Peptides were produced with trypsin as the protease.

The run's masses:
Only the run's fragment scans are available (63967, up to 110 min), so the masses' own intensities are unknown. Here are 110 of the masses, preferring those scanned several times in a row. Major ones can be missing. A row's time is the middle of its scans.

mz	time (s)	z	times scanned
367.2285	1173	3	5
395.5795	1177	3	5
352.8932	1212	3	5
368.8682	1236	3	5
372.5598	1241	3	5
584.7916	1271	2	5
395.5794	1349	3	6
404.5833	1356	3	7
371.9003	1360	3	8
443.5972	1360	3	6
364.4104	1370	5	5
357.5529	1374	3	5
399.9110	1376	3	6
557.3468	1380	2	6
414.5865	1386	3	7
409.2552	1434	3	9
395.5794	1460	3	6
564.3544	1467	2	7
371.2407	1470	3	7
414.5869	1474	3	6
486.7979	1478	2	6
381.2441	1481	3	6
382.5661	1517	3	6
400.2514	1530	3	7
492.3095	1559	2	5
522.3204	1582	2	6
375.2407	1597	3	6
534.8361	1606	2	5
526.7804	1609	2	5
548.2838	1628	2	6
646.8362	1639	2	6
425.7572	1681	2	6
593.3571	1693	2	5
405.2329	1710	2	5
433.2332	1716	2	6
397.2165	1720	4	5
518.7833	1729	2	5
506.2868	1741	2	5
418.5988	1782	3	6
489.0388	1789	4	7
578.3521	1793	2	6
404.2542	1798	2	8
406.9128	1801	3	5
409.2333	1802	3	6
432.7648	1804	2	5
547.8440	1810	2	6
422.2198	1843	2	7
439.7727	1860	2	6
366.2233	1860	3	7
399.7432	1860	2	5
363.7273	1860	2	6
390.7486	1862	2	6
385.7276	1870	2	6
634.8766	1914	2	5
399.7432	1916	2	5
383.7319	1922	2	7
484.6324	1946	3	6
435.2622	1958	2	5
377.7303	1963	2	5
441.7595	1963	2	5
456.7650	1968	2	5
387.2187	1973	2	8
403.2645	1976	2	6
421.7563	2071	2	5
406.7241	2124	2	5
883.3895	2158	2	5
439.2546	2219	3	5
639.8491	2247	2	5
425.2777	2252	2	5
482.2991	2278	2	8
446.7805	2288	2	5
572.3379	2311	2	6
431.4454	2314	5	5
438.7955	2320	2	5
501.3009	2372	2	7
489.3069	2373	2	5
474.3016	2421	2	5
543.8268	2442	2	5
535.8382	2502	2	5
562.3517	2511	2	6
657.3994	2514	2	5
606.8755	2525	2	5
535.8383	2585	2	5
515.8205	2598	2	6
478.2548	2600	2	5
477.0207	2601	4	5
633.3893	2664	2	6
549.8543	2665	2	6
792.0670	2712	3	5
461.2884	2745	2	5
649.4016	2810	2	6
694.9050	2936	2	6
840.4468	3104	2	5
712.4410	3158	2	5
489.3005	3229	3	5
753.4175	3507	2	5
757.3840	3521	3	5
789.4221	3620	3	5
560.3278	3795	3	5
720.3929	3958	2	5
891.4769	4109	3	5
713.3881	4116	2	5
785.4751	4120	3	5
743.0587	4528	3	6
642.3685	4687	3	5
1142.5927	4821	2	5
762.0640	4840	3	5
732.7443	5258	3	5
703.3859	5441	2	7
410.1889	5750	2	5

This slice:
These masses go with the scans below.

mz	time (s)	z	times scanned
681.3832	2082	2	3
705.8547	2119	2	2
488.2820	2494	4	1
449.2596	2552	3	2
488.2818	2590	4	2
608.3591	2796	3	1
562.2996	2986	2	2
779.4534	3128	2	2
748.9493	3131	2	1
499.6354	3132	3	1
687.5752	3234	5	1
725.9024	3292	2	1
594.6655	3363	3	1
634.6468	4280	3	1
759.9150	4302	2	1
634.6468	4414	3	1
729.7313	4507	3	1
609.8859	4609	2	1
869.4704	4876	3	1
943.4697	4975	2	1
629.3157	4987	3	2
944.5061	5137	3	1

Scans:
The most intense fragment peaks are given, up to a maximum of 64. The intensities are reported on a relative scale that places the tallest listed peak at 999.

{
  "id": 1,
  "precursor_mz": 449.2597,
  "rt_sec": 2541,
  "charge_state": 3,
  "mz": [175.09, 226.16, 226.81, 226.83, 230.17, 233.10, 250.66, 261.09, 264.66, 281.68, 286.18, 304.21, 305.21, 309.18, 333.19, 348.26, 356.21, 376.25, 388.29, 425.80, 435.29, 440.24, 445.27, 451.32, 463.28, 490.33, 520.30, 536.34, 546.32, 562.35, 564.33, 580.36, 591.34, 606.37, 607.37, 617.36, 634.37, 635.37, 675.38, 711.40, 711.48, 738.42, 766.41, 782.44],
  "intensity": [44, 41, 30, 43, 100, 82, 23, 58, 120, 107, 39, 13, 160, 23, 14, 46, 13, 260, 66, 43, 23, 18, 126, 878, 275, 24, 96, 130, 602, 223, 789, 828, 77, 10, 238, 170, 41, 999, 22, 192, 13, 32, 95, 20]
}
Fragment ions: 226.16 is y1++ | 233.10 is internal ME-CO | 261.09 is internal ME | 281.68 is y2-H2O++ | 305.21 is tag ion | 348.26 is a1 | 356.21 is y3++ | 376.25 is b1 | 435.29 is a2 | 445.27 is b2-H2O | 451.32 is y1 | 463.28 is b2 | 536.34 is a3 | 546.32 is b3-H2O | 562.35 is y2-H2O | 564.33 is b3 | 580.36 is y2 | 607.37 is a4 | 617.36 is b4-H2O | 635.37 is b4 | 711.40 is y3 | 738.42 is a5 | 766.41 is b5 | 782.44 is y4
Suggested sequence: [TMTpro]-ASTAMEK[TMTpro] - 0.99

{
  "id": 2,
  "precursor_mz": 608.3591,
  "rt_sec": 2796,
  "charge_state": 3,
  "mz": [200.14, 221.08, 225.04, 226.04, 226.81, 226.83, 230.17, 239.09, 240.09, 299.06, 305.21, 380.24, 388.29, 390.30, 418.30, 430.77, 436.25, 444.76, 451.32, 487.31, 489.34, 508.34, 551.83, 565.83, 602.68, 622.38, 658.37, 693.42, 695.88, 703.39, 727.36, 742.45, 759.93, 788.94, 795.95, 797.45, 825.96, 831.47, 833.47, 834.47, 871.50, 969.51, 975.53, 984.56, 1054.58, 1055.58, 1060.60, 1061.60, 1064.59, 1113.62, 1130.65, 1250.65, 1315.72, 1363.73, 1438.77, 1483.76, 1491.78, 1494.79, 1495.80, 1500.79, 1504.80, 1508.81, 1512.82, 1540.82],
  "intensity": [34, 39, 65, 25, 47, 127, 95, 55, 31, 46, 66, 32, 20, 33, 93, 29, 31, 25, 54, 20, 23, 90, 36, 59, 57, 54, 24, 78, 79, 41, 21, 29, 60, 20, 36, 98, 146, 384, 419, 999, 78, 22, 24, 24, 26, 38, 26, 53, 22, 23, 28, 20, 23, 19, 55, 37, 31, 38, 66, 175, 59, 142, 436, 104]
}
Fragment ions: 305.21 is tag ion | 380.24 is b4++ | 390.30 is a1 | 418.30 is b1 | 436.25 is b5-NH3++ | 444.76 is b5++ | 451.32 is y1 | 489.34 is b2 | 508.34 is y2 | 565.83 is b7++ | 602.68 is precursor-NH3+++ | 622.38 is y3 | 658.37 is b9++ | 693.42 is y4 | 703.39 is y10++ | 742.45 is b4-NH3 | 871.50 is b5-NH3 | 1064.59 is y7 | 1113.62 is b7-NH3 | 1130.65 is b7 | 1315.72 is b9
Suggested sequence: [TMTpro]-IANRELEANGK[TMTpro] - 0.99

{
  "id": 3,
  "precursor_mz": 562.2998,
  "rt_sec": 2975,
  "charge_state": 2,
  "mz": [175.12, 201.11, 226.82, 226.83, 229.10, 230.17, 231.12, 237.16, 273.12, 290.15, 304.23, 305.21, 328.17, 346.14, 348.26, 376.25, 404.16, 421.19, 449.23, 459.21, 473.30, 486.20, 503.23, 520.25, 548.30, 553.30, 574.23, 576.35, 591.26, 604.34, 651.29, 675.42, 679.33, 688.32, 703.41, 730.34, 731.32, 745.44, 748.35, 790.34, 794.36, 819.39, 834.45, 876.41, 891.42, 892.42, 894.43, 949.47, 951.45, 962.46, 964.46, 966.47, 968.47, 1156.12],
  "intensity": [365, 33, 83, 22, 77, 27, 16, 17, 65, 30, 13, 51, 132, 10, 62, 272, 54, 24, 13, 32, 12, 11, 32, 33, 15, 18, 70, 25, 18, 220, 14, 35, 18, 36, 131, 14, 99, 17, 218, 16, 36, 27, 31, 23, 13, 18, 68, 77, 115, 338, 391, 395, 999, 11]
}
Fragment ions: 175.12 is y1 | 273.12 is y2-NH3 | 290.15 is y2 | 305.21 is tag ion | 328.17 is internal PMV | 346.14 is internal VMD | 348.26 is a1 | 376.25 is b1 | 404.16 is y3-NH3 | 421.19 is y3 | 459.21 is internal PMVM | 473.30 is b2 | 503.23 is y4-NH3 | 520.25 is y4 | 553.30 is precursor-H2O++ | 574.23 is internal PMVMD | 576.35 is a3 | 604.34 is b3 | 651.29 is y5 | 675.42 is a4 | 703.41 is b4 | 730.34 is y6-H2O | 731.32 is y6-NH3 | 748.35 is y6 | 834.45 is b5 | 949.47 is b6
Suggested sequence: [TMTpro]-APMVMDR - 0.99

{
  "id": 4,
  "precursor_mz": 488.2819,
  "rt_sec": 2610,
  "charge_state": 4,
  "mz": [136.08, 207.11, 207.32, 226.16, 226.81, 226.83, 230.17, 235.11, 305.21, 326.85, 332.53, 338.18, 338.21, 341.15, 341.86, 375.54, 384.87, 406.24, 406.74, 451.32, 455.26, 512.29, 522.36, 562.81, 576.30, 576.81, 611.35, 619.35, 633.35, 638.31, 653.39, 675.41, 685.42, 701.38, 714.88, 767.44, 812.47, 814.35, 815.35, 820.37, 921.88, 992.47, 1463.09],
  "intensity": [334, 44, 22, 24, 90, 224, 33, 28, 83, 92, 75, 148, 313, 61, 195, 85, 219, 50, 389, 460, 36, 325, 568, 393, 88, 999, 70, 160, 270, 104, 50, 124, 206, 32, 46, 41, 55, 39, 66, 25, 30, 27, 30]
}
Fragment ions: 136.08 is imm(Y) | 207.11 is internal YA-CO | 226.16 is y1++ | 235.11 is internal YA | 305.21 is tag ion | 338.21 is b3++ | 341.15 is internal PNE | 341.86 is b6+++ | 384.87 is b7+++ | 406.74 is b4++ | 451.32 is y1 | 455.26 is b5++ | 512.29 is b6++ | 522.36 is y2 | 576.81 is b7++ | 633.35 is b8++ | 675.41 is b3 | 685.42 is y3 | 714.88 is b9++ | 812.47 is b4
Suggested sequence: [TMTpro]-RVN[Deamidated]HPNELYAK[TMTpro] - 0.98

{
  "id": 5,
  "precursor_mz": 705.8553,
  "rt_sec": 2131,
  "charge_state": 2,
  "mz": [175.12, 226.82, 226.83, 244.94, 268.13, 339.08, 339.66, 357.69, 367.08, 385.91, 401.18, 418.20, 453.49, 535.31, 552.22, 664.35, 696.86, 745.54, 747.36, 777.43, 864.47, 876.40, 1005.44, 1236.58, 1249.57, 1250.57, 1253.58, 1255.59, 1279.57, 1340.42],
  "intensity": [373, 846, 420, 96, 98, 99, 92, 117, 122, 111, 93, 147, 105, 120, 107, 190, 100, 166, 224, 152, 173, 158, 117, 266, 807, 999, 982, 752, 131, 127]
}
Fragment ions: 175.12 is y1 | 401.18 is y3-NH3 | 418.20 is y3 | 535.31 is b2 | 664.35 is b3 | 696.86 is precursor-H2O++ | 747.36 is y6 | 777.43 is b4 | 864.47 is b5 | 876.40 is y7 | 1005.44 is y8 | 1236.58 is b8
Suggested sequence: [TMTpro]-TEELSEQDR - 0.99

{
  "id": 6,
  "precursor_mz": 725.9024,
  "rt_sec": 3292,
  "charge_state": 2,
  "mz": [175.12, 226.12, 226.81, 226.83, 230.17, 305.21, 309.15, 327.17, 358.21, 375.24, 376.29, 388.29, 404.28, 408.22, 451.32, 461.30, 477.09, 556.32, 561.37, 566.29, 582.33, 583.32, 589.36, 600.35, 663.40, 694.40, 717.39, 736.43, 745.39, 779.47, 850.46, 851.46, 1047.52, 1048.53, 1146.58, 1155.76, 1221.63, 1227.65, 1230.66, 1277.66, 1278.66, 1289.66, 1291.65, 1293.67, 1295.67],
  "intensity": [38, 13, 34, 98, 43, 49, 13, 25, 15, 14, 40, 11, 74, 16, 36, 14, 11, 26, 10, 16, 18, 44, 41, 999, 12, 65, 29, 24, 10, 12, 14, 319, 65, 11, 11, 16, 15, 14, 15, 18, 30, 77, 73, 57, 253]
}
Fragment ions: 175.12 is y1 | 226.12 is internal PQ | 305.21 is tag ion | 309.15 is internal PQT-H2O | 327.17 is internal PQT | 358.21 is y3-NH3 | 375.24 is y3 | 376.29 is a1 | 404.28 is b1 | 461.30 is b2 | 561.37 is a3 | 582.33 is y5-H2O | 583.32 is y5-NH3 | 589.36 is b3 | 600.35 is y5 | 717.39 is precursor-NH3++ | 736.43 is b4 | 851.46 is b5 | 1047.52 is y9
Suggested sequence: [TMTpro]-VGQFDPQTVR - 0.99

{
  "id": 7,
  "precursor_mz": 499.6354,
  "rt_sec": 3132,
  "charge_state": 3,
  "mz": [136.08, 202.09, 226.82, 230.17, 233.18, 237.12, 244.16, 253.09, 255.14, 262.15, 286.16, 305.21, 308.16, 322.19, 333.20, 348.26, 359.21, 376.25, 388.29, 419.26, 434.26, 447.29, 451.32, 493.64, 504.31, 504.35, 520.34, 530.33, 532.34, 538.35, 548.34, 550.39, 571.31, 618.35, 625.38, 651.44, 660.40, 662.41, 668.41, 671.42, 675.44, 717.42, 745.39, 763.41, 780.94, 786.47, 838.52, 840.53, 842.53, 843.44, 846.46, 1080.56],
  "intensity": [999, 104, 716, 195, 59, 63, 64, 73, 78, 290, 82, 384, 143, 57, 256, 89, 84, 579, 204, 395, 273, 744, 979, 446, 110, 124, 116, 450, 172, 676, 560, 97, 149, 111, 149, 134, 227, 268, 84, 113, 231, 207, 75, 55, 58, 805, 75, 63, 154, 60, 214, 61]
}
Fragment ions: 305.21 is tag ion | 419.26 is b1 | 451.32 is y1 | 504.35 is a2 | 520.34 is y2-H2O | 532.34 is b2 | 538.35 is y2 | 651.44 is y3 | 660.40 is b3 | 717.42 is b4 | 846.46 is b5
Suggested sequence: [TMTpro]-NLQGEISK[TMTpro] - 0.99

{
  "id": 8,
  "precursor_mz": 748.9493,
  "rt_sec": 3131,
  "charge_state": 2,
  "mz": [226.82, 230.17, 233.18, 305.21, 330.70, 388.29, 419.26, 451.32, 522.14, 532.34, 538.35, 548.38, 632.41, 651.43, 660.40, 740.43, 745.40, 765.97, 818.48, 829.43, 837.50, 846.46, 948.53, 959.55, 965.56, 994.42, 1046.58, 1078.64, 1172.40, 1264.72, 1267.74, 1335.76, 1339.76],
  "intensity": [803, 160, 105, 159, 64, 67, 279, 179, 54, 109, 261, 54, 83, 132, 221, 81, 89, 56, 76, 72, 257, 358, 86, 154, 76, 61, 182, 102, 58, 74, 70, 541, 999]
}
The same neutral mass as scan 7, in a different charge state and at about the same time. Shared peaks include scan 7's b1, b2, b3, b5, y1, y2 and y3.
Fragment ions: 305.21 is tag ion | 419.26 is b1 | 451.32 is y1 | 532.34 is b2 | 538.35 is y2 | 632.41 is a3 | 651.43 is y3 | 660.40 is b3 | 740.43 is precursor-NH3++ | 829.43 is b5-NH3 | 837.50 is y5 | 846.46 is b5 | 948.53 is y6-NH3 | 959.55 is b6 | 965.56 is y6 | 1046.58 is b7 | 1078.64 is y7
Suggested sequence: [TMTpro]-NLQGEISK[TMTpro] - 0.99

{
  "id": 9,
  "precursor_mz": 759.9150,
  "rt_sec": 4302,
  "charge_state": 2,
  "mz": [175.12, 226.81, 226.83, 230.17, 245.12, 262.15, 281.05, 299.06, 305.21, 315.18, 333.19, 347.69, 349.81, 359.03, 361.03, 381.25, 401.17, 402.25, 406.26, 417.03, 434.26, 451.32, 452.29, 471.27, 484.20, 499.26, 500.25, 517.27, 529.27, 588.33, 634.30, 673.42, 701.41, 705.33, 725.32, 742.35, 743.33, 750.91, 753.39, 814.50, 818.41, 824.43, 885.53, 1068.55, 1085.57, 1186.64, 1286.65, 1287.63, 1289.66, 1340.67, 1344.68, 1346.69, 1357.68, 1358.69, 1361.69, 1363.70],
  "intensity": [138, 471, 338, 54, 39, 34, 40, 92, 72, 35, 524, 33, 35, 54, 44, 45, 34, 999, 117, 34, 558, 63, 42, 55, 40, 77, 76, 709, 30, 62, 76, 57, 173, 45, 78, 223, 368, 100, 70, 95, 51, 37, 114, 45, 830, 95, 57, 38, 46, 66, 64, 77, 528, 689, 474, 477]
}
Fragment ions: 175.12 is y1 | 245.12 is y2-NH3 | 262.15 is y2 | 305.21 is tag ion | 315.18 is y3-H2O | 333.19 is y3 | 381.25 is internal PGIL | 406.26 is a1 | 434.26 is b1 | 452.29 is internal PGILA | 588.33 is b3 | 634.30 is y5 | 673.42 is a4 | 701.41 is b4 | 705.33 is y6 | 750.91 is precursor-H2O++ | 814.50 is b5 | 818.41 is y7 | 885.53 is b6 | 1068.55 is y10-NH3 | 1085.57 is y10 | 1186.64 is b8
Suggested sequence: [TMTpro]-EPGILAWDASR - 0.99

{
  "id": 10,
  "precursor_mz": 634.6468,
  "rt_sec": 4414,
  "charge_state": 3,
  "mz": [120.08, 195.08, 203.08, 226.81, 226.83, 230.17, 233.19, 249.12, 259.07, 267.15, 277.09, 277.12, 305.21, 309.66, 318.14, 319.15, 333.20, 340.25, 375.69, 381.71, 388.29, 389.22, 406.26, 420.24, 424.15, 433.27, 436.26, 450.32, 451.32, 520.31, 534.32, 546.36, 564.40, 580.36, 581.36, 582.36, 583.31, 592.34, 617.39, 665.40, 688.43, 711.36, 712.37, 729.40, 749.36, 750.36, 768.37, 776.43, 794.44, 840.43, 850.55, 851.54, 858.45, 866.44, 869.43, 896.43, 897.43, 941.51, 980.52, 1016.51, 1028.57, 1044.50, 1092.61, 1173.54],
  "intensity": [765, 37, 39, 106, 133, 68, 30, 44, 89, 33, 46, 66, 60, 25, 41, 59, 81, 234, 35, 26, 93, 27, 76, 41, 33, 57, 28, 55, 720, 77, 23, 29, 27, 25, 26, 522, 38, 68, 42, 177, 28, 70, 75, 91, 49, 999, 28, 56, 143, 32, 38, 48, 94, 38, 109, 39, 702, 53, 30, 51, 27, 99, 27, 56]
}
Fragment ions: 120.08 is imm(F) | 249.12 is internal FE-CO | 259.07 is internal EM[Oxidation]-H2O | 277.09 is internal EM[Oxidation] | 277.12 is internal FE | 305.21 is tag ion | 406.26 is b1 | 424.15 is internal FEM[Oxidation] | 451.32 is y1 | 520.31 is b2 | 582.36 is y2 | 665.40 is y3-CH4SO | 712.37 is y3-NH3 | 729.40 is y3 | 750.36 is b4 | 794.44 is y4-CH4SO | 840.43 is y4-H2O | 869.43 is a5 | 897.43 is b5 | 941.51 is y5-CH4SO | 1016.51 is a6 | 1044.50 is b6 | 1173.54 is b7
Suggested sequence: [TMTpro]-TNDDFFEM[Oxidation]MK[TMTpro] - 0.99

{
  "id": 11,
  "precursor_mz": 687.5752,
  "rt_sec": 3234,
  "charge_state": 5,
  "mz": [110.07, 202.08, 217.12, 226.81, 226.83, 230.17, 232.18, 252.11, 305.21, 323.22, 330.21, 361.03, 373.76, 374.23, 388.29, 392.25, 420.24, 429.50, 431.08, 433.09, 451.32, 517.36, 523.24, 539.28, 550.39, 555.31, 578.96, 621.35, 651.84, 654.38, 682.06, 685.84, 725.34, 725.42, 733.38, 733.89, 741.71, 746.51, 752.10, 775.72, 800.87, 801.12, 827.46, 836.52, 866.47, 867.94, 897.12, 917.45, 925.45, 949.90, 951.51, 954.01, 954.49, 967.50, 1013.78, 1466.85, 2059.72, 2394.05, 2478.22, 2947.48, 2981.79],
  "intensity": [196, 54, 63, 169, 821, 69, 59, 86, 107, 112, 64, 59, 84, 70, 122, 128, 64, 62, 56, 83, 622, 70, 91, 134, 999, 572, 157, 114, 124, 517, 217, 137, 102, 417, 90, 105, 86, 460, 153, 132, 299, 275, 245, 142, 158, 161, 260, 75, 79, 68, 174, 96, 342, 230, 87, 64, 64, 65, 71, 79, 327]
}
Fragment ions: 110.07 is imm(H) | 252.11 is internal HN | 305.21 is tag ion | 373.76 is y4++ | 392.25 is b1 | 451.32 is y1 | 550.39 is y2 | 555.31 is b2 | 654.38 is b3 | 725.42 is b4 | 741.71 is b15+++ | 746.51 is y4 | 752.10 is y15+++ | 827.46 is y17+++ | 954.49 is b6
Suggested sequence: [TMTpro]-SYVANDPEK[TMTpro]ASDEAHTIHNPVVK[TMTpro] - 0.90

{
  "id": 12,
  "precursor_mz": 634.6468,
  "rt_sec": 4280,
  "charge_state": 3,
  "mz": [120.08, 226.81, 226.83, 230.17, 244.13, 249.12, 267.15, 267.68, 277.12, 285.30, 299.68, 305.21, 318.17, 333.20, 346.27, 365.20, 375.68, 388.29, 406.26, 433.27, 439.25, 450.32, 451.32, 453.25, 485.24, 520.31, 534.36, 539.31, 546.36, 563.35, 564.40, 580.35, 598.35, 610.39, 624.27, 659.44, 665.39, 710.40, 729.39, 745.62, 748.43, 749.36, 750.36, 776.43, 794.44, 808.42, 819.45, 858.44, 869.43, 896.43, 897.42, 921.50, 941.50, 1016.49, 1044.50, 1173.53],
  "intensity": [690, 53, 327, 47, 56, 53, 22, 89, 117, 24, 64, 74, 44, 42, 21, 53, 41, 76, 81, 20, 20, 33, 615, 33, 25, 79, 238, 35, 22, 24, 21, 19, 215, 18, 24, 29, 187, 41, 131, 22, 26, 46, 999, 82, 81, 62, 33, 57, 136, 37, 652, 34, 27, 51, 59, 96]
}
The same precursor as scan 10, but 2 min earlier. A modification may sit on another residue here, which would move the fragments between the two sites. Recurring here: that scan's b1, b2, b4, b5, b6, b7, y1 and y3.
Fragment ions: 120.08 is imm(F) | 249.12 is internal FE-CO | 267.68 is y2-CH4SO++ | 277.12 is internal FE | 299.68 is y2++ | 305.21 is tag ion | 333.20 is y3-CH4SO++ | 365.20 is y3++ | 406.26 is b1 | 451.32 is y1 | 520.31 is b2 | 534.36 is y2-CH4SO | 598.35 is y2 | 665.39 is y3-CH4SO | 729.39 is y3 | 750.36 is b4 | 794.44 is y4-CH4SO | 858.44 is y4 | 869.43 is a5 | 897.42 is b5 | 941.50 is y5-CH4SO | 1016.49 is a6 | 1044.50 is b6 | 1173.53 is b7
Suggested sequence: [TMTpro]-TNDDFFEMM[Oxidation]K[TMTpro] - 0.99

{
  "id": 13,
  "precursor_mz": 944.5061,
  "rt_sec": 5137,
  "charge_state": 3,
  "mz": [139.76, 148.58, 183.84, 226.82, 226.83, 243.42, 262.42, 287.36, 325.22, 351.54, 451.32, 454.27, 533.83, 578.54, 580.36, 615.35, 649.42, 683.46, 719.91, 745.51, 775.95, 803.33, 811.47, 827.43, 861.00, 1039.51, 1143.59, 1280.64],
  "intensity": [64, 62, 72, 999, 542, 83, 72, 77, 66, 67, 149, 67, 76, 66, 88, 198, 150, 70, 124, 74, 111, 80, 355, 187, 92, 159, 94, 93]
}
Fragment ions: 451.32 is y1 | 580.36 is y2 | 615.35 is b2 | 827.43 is b4 | 1039.51 is b6 | 1143.59 is y7 | 1280.64 is b8
Suggested sequence: [TMTpro]-YFPDPDLQPVIVTDSM[Oxidation]IEK[TMTpro] - 0.90

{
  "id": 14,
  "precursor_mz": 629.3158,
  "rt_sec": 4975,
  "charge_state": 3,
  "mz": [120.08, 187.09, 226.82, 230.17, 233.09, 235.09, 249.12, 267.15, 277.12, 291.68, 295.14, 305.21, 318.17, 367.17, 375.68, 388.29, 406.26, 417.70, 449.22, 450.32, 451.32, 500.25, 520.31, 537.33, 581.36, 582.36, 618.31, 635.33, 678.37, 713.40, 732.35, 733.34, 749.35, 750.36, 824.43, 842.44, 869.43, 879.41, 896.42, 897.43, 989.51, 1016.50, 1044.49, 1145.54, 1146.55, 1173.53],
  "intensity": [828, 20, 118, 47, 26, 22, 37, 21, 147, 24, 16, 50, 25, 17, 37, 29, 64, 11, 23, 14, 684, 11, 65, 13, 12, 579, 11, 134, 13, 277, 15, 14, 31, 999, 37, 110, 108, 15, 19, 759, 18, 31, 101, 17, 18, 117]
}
Against scan 10, the neutral mass is about 15.99 Da lighter. Recurring here: scan 10's b1, b2, b4, b5, b6, b7, y1 and y2. Moved by the same mass: that scan's y3 to 713.40.
Fragment ions: 120.08 is imm(F) | 249.12 is internal FE-CO | 267.15 is internal FF-CO | 277.12 is internal FE | 291.68 is y2++ | 295.14 is internal FF | 305.21 is tag ion | 406.26 is b1 | 451.32 is y1 | 520.31 is b2 | 582.36 is y2 | 618.31 is b3-NH3 | 635.33 is b3 | 713.40 is y3 | 732.35 is b4-H2O | 733.34 is b4-NH3 | 750.36 is b4 | 824.43 is y4-H2O | 842.44 is y4 | 869.43 is a5 | 879.41 is b5-H2O | 897.43 is b5 | 989.51 is y5 | 1016.50 is a6 | 1044.49 is b6 | 1145.54 is a7 | 1146.55 is a7 M+1 | 1173.53 is b7
Suggested sequence: [TMTpro]-TNDDFFEMMK[TMTpro] - 0.99

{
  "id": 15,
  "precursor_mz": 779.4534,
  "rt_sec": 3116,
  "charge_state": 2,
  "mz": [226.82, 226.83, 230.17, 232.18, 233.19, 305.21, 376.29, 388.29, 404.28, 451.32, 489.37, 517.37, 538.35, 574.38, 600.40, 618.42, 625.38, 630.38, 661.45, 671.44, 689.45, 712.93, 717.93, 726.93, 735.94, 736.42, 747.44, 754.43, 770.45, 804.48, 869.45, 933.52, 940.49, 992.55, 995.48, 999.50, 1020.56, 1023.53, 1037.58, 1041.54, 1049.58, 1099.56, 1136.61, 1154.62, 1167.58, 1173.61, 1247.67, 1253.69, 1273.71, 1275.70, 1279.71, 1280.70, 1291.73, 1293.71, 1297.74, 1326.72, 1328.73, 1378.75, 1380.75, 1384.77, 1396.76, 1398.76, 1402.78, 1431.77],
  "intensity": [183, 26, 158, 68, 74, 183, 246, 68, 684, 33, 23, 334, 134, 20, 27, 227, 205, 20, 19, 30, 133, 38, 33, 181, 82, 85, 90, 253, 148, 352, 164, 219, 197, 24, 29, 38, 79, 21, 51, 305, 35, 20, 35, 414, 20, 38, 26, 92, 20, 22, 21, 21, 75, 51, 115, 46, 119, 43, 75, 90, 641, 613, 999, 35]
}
Fragment ions: 305.21 is tag ion | 376.29 is a1 | 404.28 is b1 | 489.37 is a2 | 517.37 is b2 | 538.35 is y2 | 600.40 is b3-H2O | 618.42 is b3 | 625.38 is y3 | 661.45 is a4 | 671.44 is b4-H2O | 689.45 is b4 | 717.93 is b8-H2O++ | 726.93 is b8++ | 736.42 is y4-H2O | 754.43 is y4 | 770.45 is precursor-H2O++ | 804.48 is b5 | 869.45 is y5 | 933.52 is b6 | 940.49 is y6 | 992.55 is a7 | 1020.56 is b7 | 1023.53 is y7-H2O | 1041.54 is y7 | 1136.61 is y8-H2O | 1154.62 is y8
Suggested sequence: [TMTpro]-VLTADESK[TMTpro]S - 0.99

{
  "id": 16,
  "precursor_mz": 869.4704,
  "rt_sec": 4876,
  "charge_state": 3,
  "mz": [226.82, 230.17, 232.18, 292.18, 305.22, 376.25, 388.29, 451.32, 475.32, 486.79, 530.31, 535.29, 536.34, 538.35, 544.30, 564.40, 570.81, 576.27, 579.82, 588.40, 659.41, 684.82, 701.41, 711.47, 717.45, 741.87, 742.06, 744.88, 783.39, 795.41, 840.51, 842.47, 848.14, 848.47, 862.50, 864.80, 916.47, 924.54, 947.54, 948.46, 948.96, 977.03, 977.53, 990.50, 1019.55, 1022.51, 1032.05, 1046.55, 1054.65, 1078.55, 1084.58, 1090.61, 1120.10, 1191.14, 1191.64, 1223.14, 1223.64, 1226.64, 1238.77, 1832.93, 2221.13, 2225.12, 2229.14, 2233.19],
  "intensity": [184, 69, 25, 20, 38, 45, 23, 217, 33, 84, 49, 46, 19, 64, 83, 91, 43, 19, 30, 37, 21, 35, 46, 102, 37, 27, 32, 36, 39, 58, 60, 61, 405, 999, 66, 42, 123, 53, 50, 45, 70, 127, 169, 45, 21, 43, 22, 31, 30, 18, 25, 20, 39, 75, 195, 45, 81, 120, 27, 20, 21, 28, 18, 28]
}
Fragment ions: 305.22 is tag ion | 376.25 is b1 | 451.32 is y1 | 536.34 is a3 | 564.40 is y2 | 576.27 is b8-NH3++ | 684.82 is b10++ | 711.47 is y3 | 840.51 is y4 | 848.14 is precursor-CH4SO+++ | 848.47 is precursor-CH4SO+++ M+1 | 862.50 is y12++ | 1054.65 is y6 | 1078.55 is b17++ | 1238.77 is y8
Suggested sequence: [TMTpro]-ASTM[Oxidation]GDREAELATLEFLK[TMTpro] - 0.90

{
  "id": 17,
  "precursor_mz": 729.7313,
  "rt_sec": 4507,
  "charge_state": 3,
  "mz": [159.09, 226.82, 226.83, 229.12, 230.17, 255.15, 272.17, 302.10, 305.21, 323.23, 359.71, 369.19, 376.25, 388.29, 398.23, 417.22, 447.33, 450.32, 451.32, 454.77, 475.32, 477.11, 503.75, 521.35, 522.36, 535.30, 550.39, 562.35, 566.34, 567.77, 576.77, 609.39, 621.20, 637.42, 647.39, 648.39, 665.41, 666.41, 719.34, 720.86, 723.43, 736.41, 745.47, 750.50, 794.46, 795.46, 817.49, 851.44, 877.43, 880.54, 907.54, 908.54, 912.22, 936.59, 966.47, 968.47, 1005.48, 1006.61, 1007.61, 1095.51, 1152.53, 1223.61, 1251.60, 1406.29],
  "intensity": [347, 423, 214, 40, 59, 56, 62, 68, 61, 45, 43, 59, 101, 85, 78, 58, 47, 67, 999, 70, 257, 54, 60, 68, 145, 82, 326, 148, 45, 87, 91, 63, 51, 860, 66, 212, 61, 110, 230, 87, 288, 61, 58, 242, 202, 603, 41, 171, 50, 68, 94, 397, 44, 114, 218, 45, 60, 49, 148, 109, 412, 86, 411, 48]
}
Fragment ions: 159.09 is imm(W) | 302.10 is internal DEG | 305.21 is tag ion | 376.25 is b1 | 447.33 is a2 | 451.32 is y1 | 475.32 is b2 | 550.39 is y2 | 562.35 is b3 | 637.42 is y3 | 750.50 is y4 | 851.44 is b6 | 936.59 is y5 | 966.47 is b7 | 1095.51 is b8 | 1152.53 is b9 | 1223.61 is a10 | 1251.60 is b10
Suggested sequence: [TMTpro]-AVSSSDDEGVWLSVK[TMTpro] - 0.99
Likely also present: [TMTpro]-TELFLVEGDSAGGSAK[TMTpro] [z=3] - 522.36 is y2 | 535.30 is b2 | 609.39 is y3 | 648.39 is b3 | 666.41 is y4 | 723.43 is y5 | 795.46 is b4 | 908.54 is b5 | 1007.61 is b6

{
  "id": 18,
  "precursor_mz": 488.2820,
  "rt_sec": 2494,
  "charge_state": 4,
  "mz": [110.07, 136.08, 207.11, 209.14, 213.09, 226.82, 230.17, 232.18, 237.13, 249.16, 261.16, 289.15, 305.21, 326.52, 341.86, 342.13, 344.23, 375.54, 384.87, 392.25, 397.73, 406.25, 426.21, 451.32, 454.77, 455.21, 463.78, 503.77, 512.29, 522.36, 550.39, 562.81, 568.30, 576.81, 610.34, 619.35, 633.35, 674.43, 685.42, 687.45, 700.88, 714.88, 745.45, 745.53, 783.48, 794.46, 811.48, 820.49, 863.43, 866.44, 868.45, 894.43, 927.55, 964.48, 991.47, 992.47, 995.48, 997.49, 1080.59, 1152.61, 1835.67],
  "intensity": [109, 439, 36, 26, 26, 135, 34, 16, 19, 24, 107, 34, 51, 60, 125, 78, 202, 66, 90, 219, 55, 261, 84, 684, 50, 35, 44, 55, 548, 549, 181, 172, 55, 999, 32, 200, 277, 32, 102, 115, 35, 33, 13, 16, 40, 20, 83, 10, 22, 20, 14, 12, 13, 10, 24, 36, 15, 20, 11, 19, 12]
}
The same precursor as scan 4, but 2 min earlier. A modification may sit on another residue here, which would move the fragments between the two sites. The peaks in common include scan 4's b6+++, b7++, b7+++, b8++, b9++, y1, y2 and y3.
Fragment ions: 110.07 is imm(H) | 136.08 is imm(Y) | 213.09 is internal PN[Deamidated] | 305.21 is tag ion | 341.86 is b6+++ | 342.13 is internal PN[Deamidated]E | 384.87 is b7+++ | 397.73 is b4-NH3++ | 406.25 is b4++ | 451.32 is y1 | 454.77 is b5++ | 455.21 is internal PN[Deamidated]EL | 503.77 is b6-NH3++ | 512.29 is b6++ | 522.36 is y2 | 568.30 is b7-NH3++ | 576.81 is b7++ | 633.35 is b8++ | 674.43 is b3 | 685.42 is y3 | 714.88 is b9++ | 783.48 is a4 | 794.46 is b4-NH3 | 811.48 is b4 | 927.55 is y5 | 1152.61 is b7
Suggested sequence: [TMTpro]-RVNHPN[Deamidated]ELYAK[TMTpro] - 0.99

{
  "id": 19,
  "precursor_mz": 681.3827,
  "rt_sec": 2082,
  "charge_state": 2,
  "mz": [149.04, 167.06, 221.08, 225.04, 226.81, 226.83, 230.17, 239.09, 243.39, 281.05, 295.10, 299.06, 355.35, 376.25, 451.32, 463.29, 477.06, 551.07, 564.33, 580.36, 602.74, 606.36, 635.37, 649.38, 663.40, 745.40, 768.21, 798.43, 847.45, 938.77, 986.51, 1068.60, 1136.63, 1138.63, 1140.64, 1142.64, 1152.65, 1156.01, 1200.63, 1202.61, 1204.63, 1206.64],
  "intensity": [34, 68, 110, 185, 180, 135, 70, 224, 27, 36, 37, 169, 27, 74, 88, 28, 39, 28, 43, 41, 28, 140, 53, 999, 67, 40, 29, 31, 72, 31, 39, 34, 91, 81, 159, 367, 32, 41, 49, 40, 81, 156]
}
Compared with scan 1, the neutral mass is about 15.99 Da heavier. The peaks in common include that scan's b1, b2, b3, b4 and y1. Moved by the same mass: scan 1's y4 to 798.43.
Fragment ions: 376.25 is b1 | 451.32 is y1 | 463.29 is b2 | 564.33 is b3 | 635.37 is b4 | 649.38 is precursor-CH4SO++ | 663.40 is y3-CH4SO | 798.43 is y4 | 847.45 is b6-CH4SO | 986.51 is y6
Suggested sequence: [TMTpro]-ASTAM[Oxidation]EK[TMTpro] - 0.90

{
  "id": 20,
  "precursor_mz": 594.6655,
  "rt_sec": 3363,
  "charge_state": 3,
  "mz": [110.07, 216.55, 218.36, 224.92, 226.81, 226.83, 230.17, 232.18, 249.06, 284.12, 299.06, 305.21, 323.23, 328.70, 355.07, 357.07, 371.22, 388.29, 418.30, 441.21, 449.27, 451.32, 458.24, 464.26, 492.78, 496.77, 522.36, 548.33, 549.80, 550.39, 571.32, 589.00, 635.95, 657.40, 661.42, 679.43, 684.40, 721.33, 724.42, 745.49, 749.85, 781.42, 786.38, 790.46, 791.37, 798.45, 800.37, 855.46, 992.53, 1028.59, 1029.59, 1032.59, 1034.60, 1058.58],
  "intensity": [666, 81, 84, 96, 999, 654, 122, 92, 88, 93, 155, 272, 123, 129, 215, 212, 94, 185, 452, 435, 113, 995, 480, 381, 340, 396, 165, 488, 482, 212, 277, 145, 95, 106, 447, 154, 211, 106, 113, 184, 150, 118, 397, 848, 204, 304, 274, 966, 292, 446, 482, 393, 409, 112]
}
Fragment ions: 110.07 is imm(H) | 284.12 is internal PGE | 305.21 is tag ion | 441.21 is y4-NH3 | 449.27 is b2 | 458.24 is y4 | 464.26 is b6++ | 492.78 is b7++ | 496.77 is y9++ | 548.33 is b3 | 549.80 is b8++ | 571.32 is y5 | 661.42 is b4 | 684.40 is y6 | 781.42 is y7-NH3 | 790.46 is b5 | 798.45 is y7 | 855.46 is y8 | 992.53 is y9
Suggested sequence: [TMTpro]-SGVLEHGNILPGER - 0.99

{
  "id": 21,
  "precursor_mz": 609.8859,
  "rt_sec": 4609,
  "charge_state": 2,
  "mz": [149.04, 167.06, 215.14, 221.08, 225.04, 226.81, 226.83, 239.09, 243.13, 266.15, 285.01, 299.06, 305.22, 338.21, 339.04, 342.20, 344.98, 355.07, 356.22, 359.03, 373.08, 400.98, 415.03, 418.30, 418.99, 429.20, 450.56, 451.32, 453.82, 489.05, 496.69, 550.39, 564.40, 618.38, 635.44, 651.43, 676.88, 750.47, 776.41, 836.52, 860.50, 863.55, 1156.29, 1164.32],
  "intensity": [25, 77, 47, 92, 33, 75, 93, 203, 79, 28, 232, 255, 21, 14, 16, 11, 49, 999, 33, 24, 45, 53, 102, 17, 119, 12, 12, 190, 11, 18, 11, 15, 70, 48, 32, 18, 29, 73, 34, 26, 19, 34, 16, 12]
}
Fragment ions: no ion series assigned
Suggested sequence: none found

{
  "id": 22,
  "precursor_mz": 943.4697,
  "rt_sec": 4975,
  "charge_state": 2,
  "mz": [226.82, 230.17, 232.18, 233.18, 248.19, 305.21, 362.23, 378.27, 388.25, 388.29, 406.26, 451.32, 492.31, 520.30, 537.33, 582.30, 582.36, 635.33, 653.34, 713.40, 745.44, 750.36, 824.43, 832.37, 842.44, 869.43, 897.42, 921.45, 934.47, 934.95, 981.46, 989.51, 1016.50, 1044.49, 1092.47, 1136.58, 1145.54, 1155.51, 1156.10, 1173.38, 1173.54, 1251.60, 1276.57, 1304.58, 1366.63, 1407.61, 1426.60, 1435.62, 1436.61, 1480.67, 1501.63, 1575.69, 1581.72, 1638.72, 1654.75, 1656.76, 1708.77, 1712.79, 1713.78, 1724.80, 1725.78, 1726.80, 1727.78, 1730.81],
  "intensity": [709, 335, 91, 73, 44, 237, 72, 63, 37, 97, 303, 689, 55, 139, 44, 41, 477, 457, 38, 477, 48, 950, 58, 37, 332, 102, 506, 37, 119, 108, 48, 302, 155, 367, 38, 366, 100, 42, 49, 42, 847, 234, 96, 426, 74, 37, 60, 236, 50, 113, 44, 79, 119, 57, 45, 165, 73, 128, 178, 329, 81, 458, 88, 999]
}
The same neutral mass as scan 14, in a different charge state and at about the same time. Shared peaks include that scan's b5, b6, b7, y1, y2, y3, y4 and y5.
Fragment ions: 305.21 is tag ion | 378.27 is a1 | 406.26 is b1 | 451.32 is y1 | 492.31 is a2 | 520.30 is b2 | 582.36 is y2 | 635.33 is b3 | 713.40 is y3 | 750.36 is b4 | 824.43 is y4-H2O | 842.44 is y4 | 869.43 is a5 | 897.42 is b5 | 934.47 is precursor-H2O++ | 934.95 is precursor-NH3++ | 989.51 is y5 | 1016.50 is a6 | 1044.49 is b6 | 1136.58 is y6 | 1145.54 is a7 | 1173.54 is b7 | 1251.60 is y7 | 1304.58 is b8 | 1366.63 is y8 | 1435.62 is b9 | 1480.67 is y9
Suggested sequence: [TMTpro]-TNDDFFEMMK[TMTpro] - 0.99

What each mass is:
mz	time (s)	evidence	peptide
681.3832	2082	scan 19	[TMTpro]-ASTAM[Oxidation]EK[TMTpro]
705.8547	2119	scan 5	[TMTpro]-TEELSEQDR
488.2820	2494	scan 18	[TMTpro]-RVNHPN[Deamidated]ELYAK[TMTpro]
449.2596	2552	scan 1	[TMTpro]-ASTAMEK[TMTpro]
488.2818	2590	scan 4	[TMTpro]-RVN[Deamidated]HPNELYAK[TMTpro]
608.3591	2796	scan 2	[TMTpro]-IANRELEANGK[TMTpro]
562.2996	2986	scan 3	[TMTpro]-APMVMDR
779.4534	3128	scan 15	[TMTpro]-VLTADESK[TMTpro]S
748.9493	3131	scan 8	[TMTpro]-NLQGEISK[TMTpro]
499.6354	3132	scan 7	[TMTpro]-NLQGEISK[TMTpro]
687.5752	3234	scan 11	[TMTpro]-SYVANDPEK[TMTpro]ASDEAHTIHNPVVK[TMTpro]
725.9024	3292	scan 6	[TMTpro]-VGQFDPQTVR
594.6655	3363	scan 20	[TMTpro]-SGVLEHGNILPGER
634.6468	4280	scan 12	[TMTpro]-TNDDFFEMM[Oxidation]K[TMTpro]
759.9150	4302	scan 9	[TMTpro]-EPGILAWDASR
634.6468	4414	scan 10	[TMTpro]-TNDDFFEM[Oxidation]MK[TMTpro]
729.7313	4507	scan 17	[TMTpro]-AVSSSDDEGVWLSVK[TMTpro]
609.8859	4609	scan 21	no label
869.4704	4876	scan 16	[TMTpro]-ASTM[Oxidation]GDREAELATLEFLK[TMTpro]
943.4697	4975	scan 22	[TMTpro]-TNDDFFEMMK[TMTpro]
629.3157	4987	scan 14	[TMTpro]-TNDDFFEMMK[TMTpro]
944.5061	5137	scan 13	[TMTpro]-YFPDPDLQPVIVTDSM[Oxidation]IEK[TMTpro]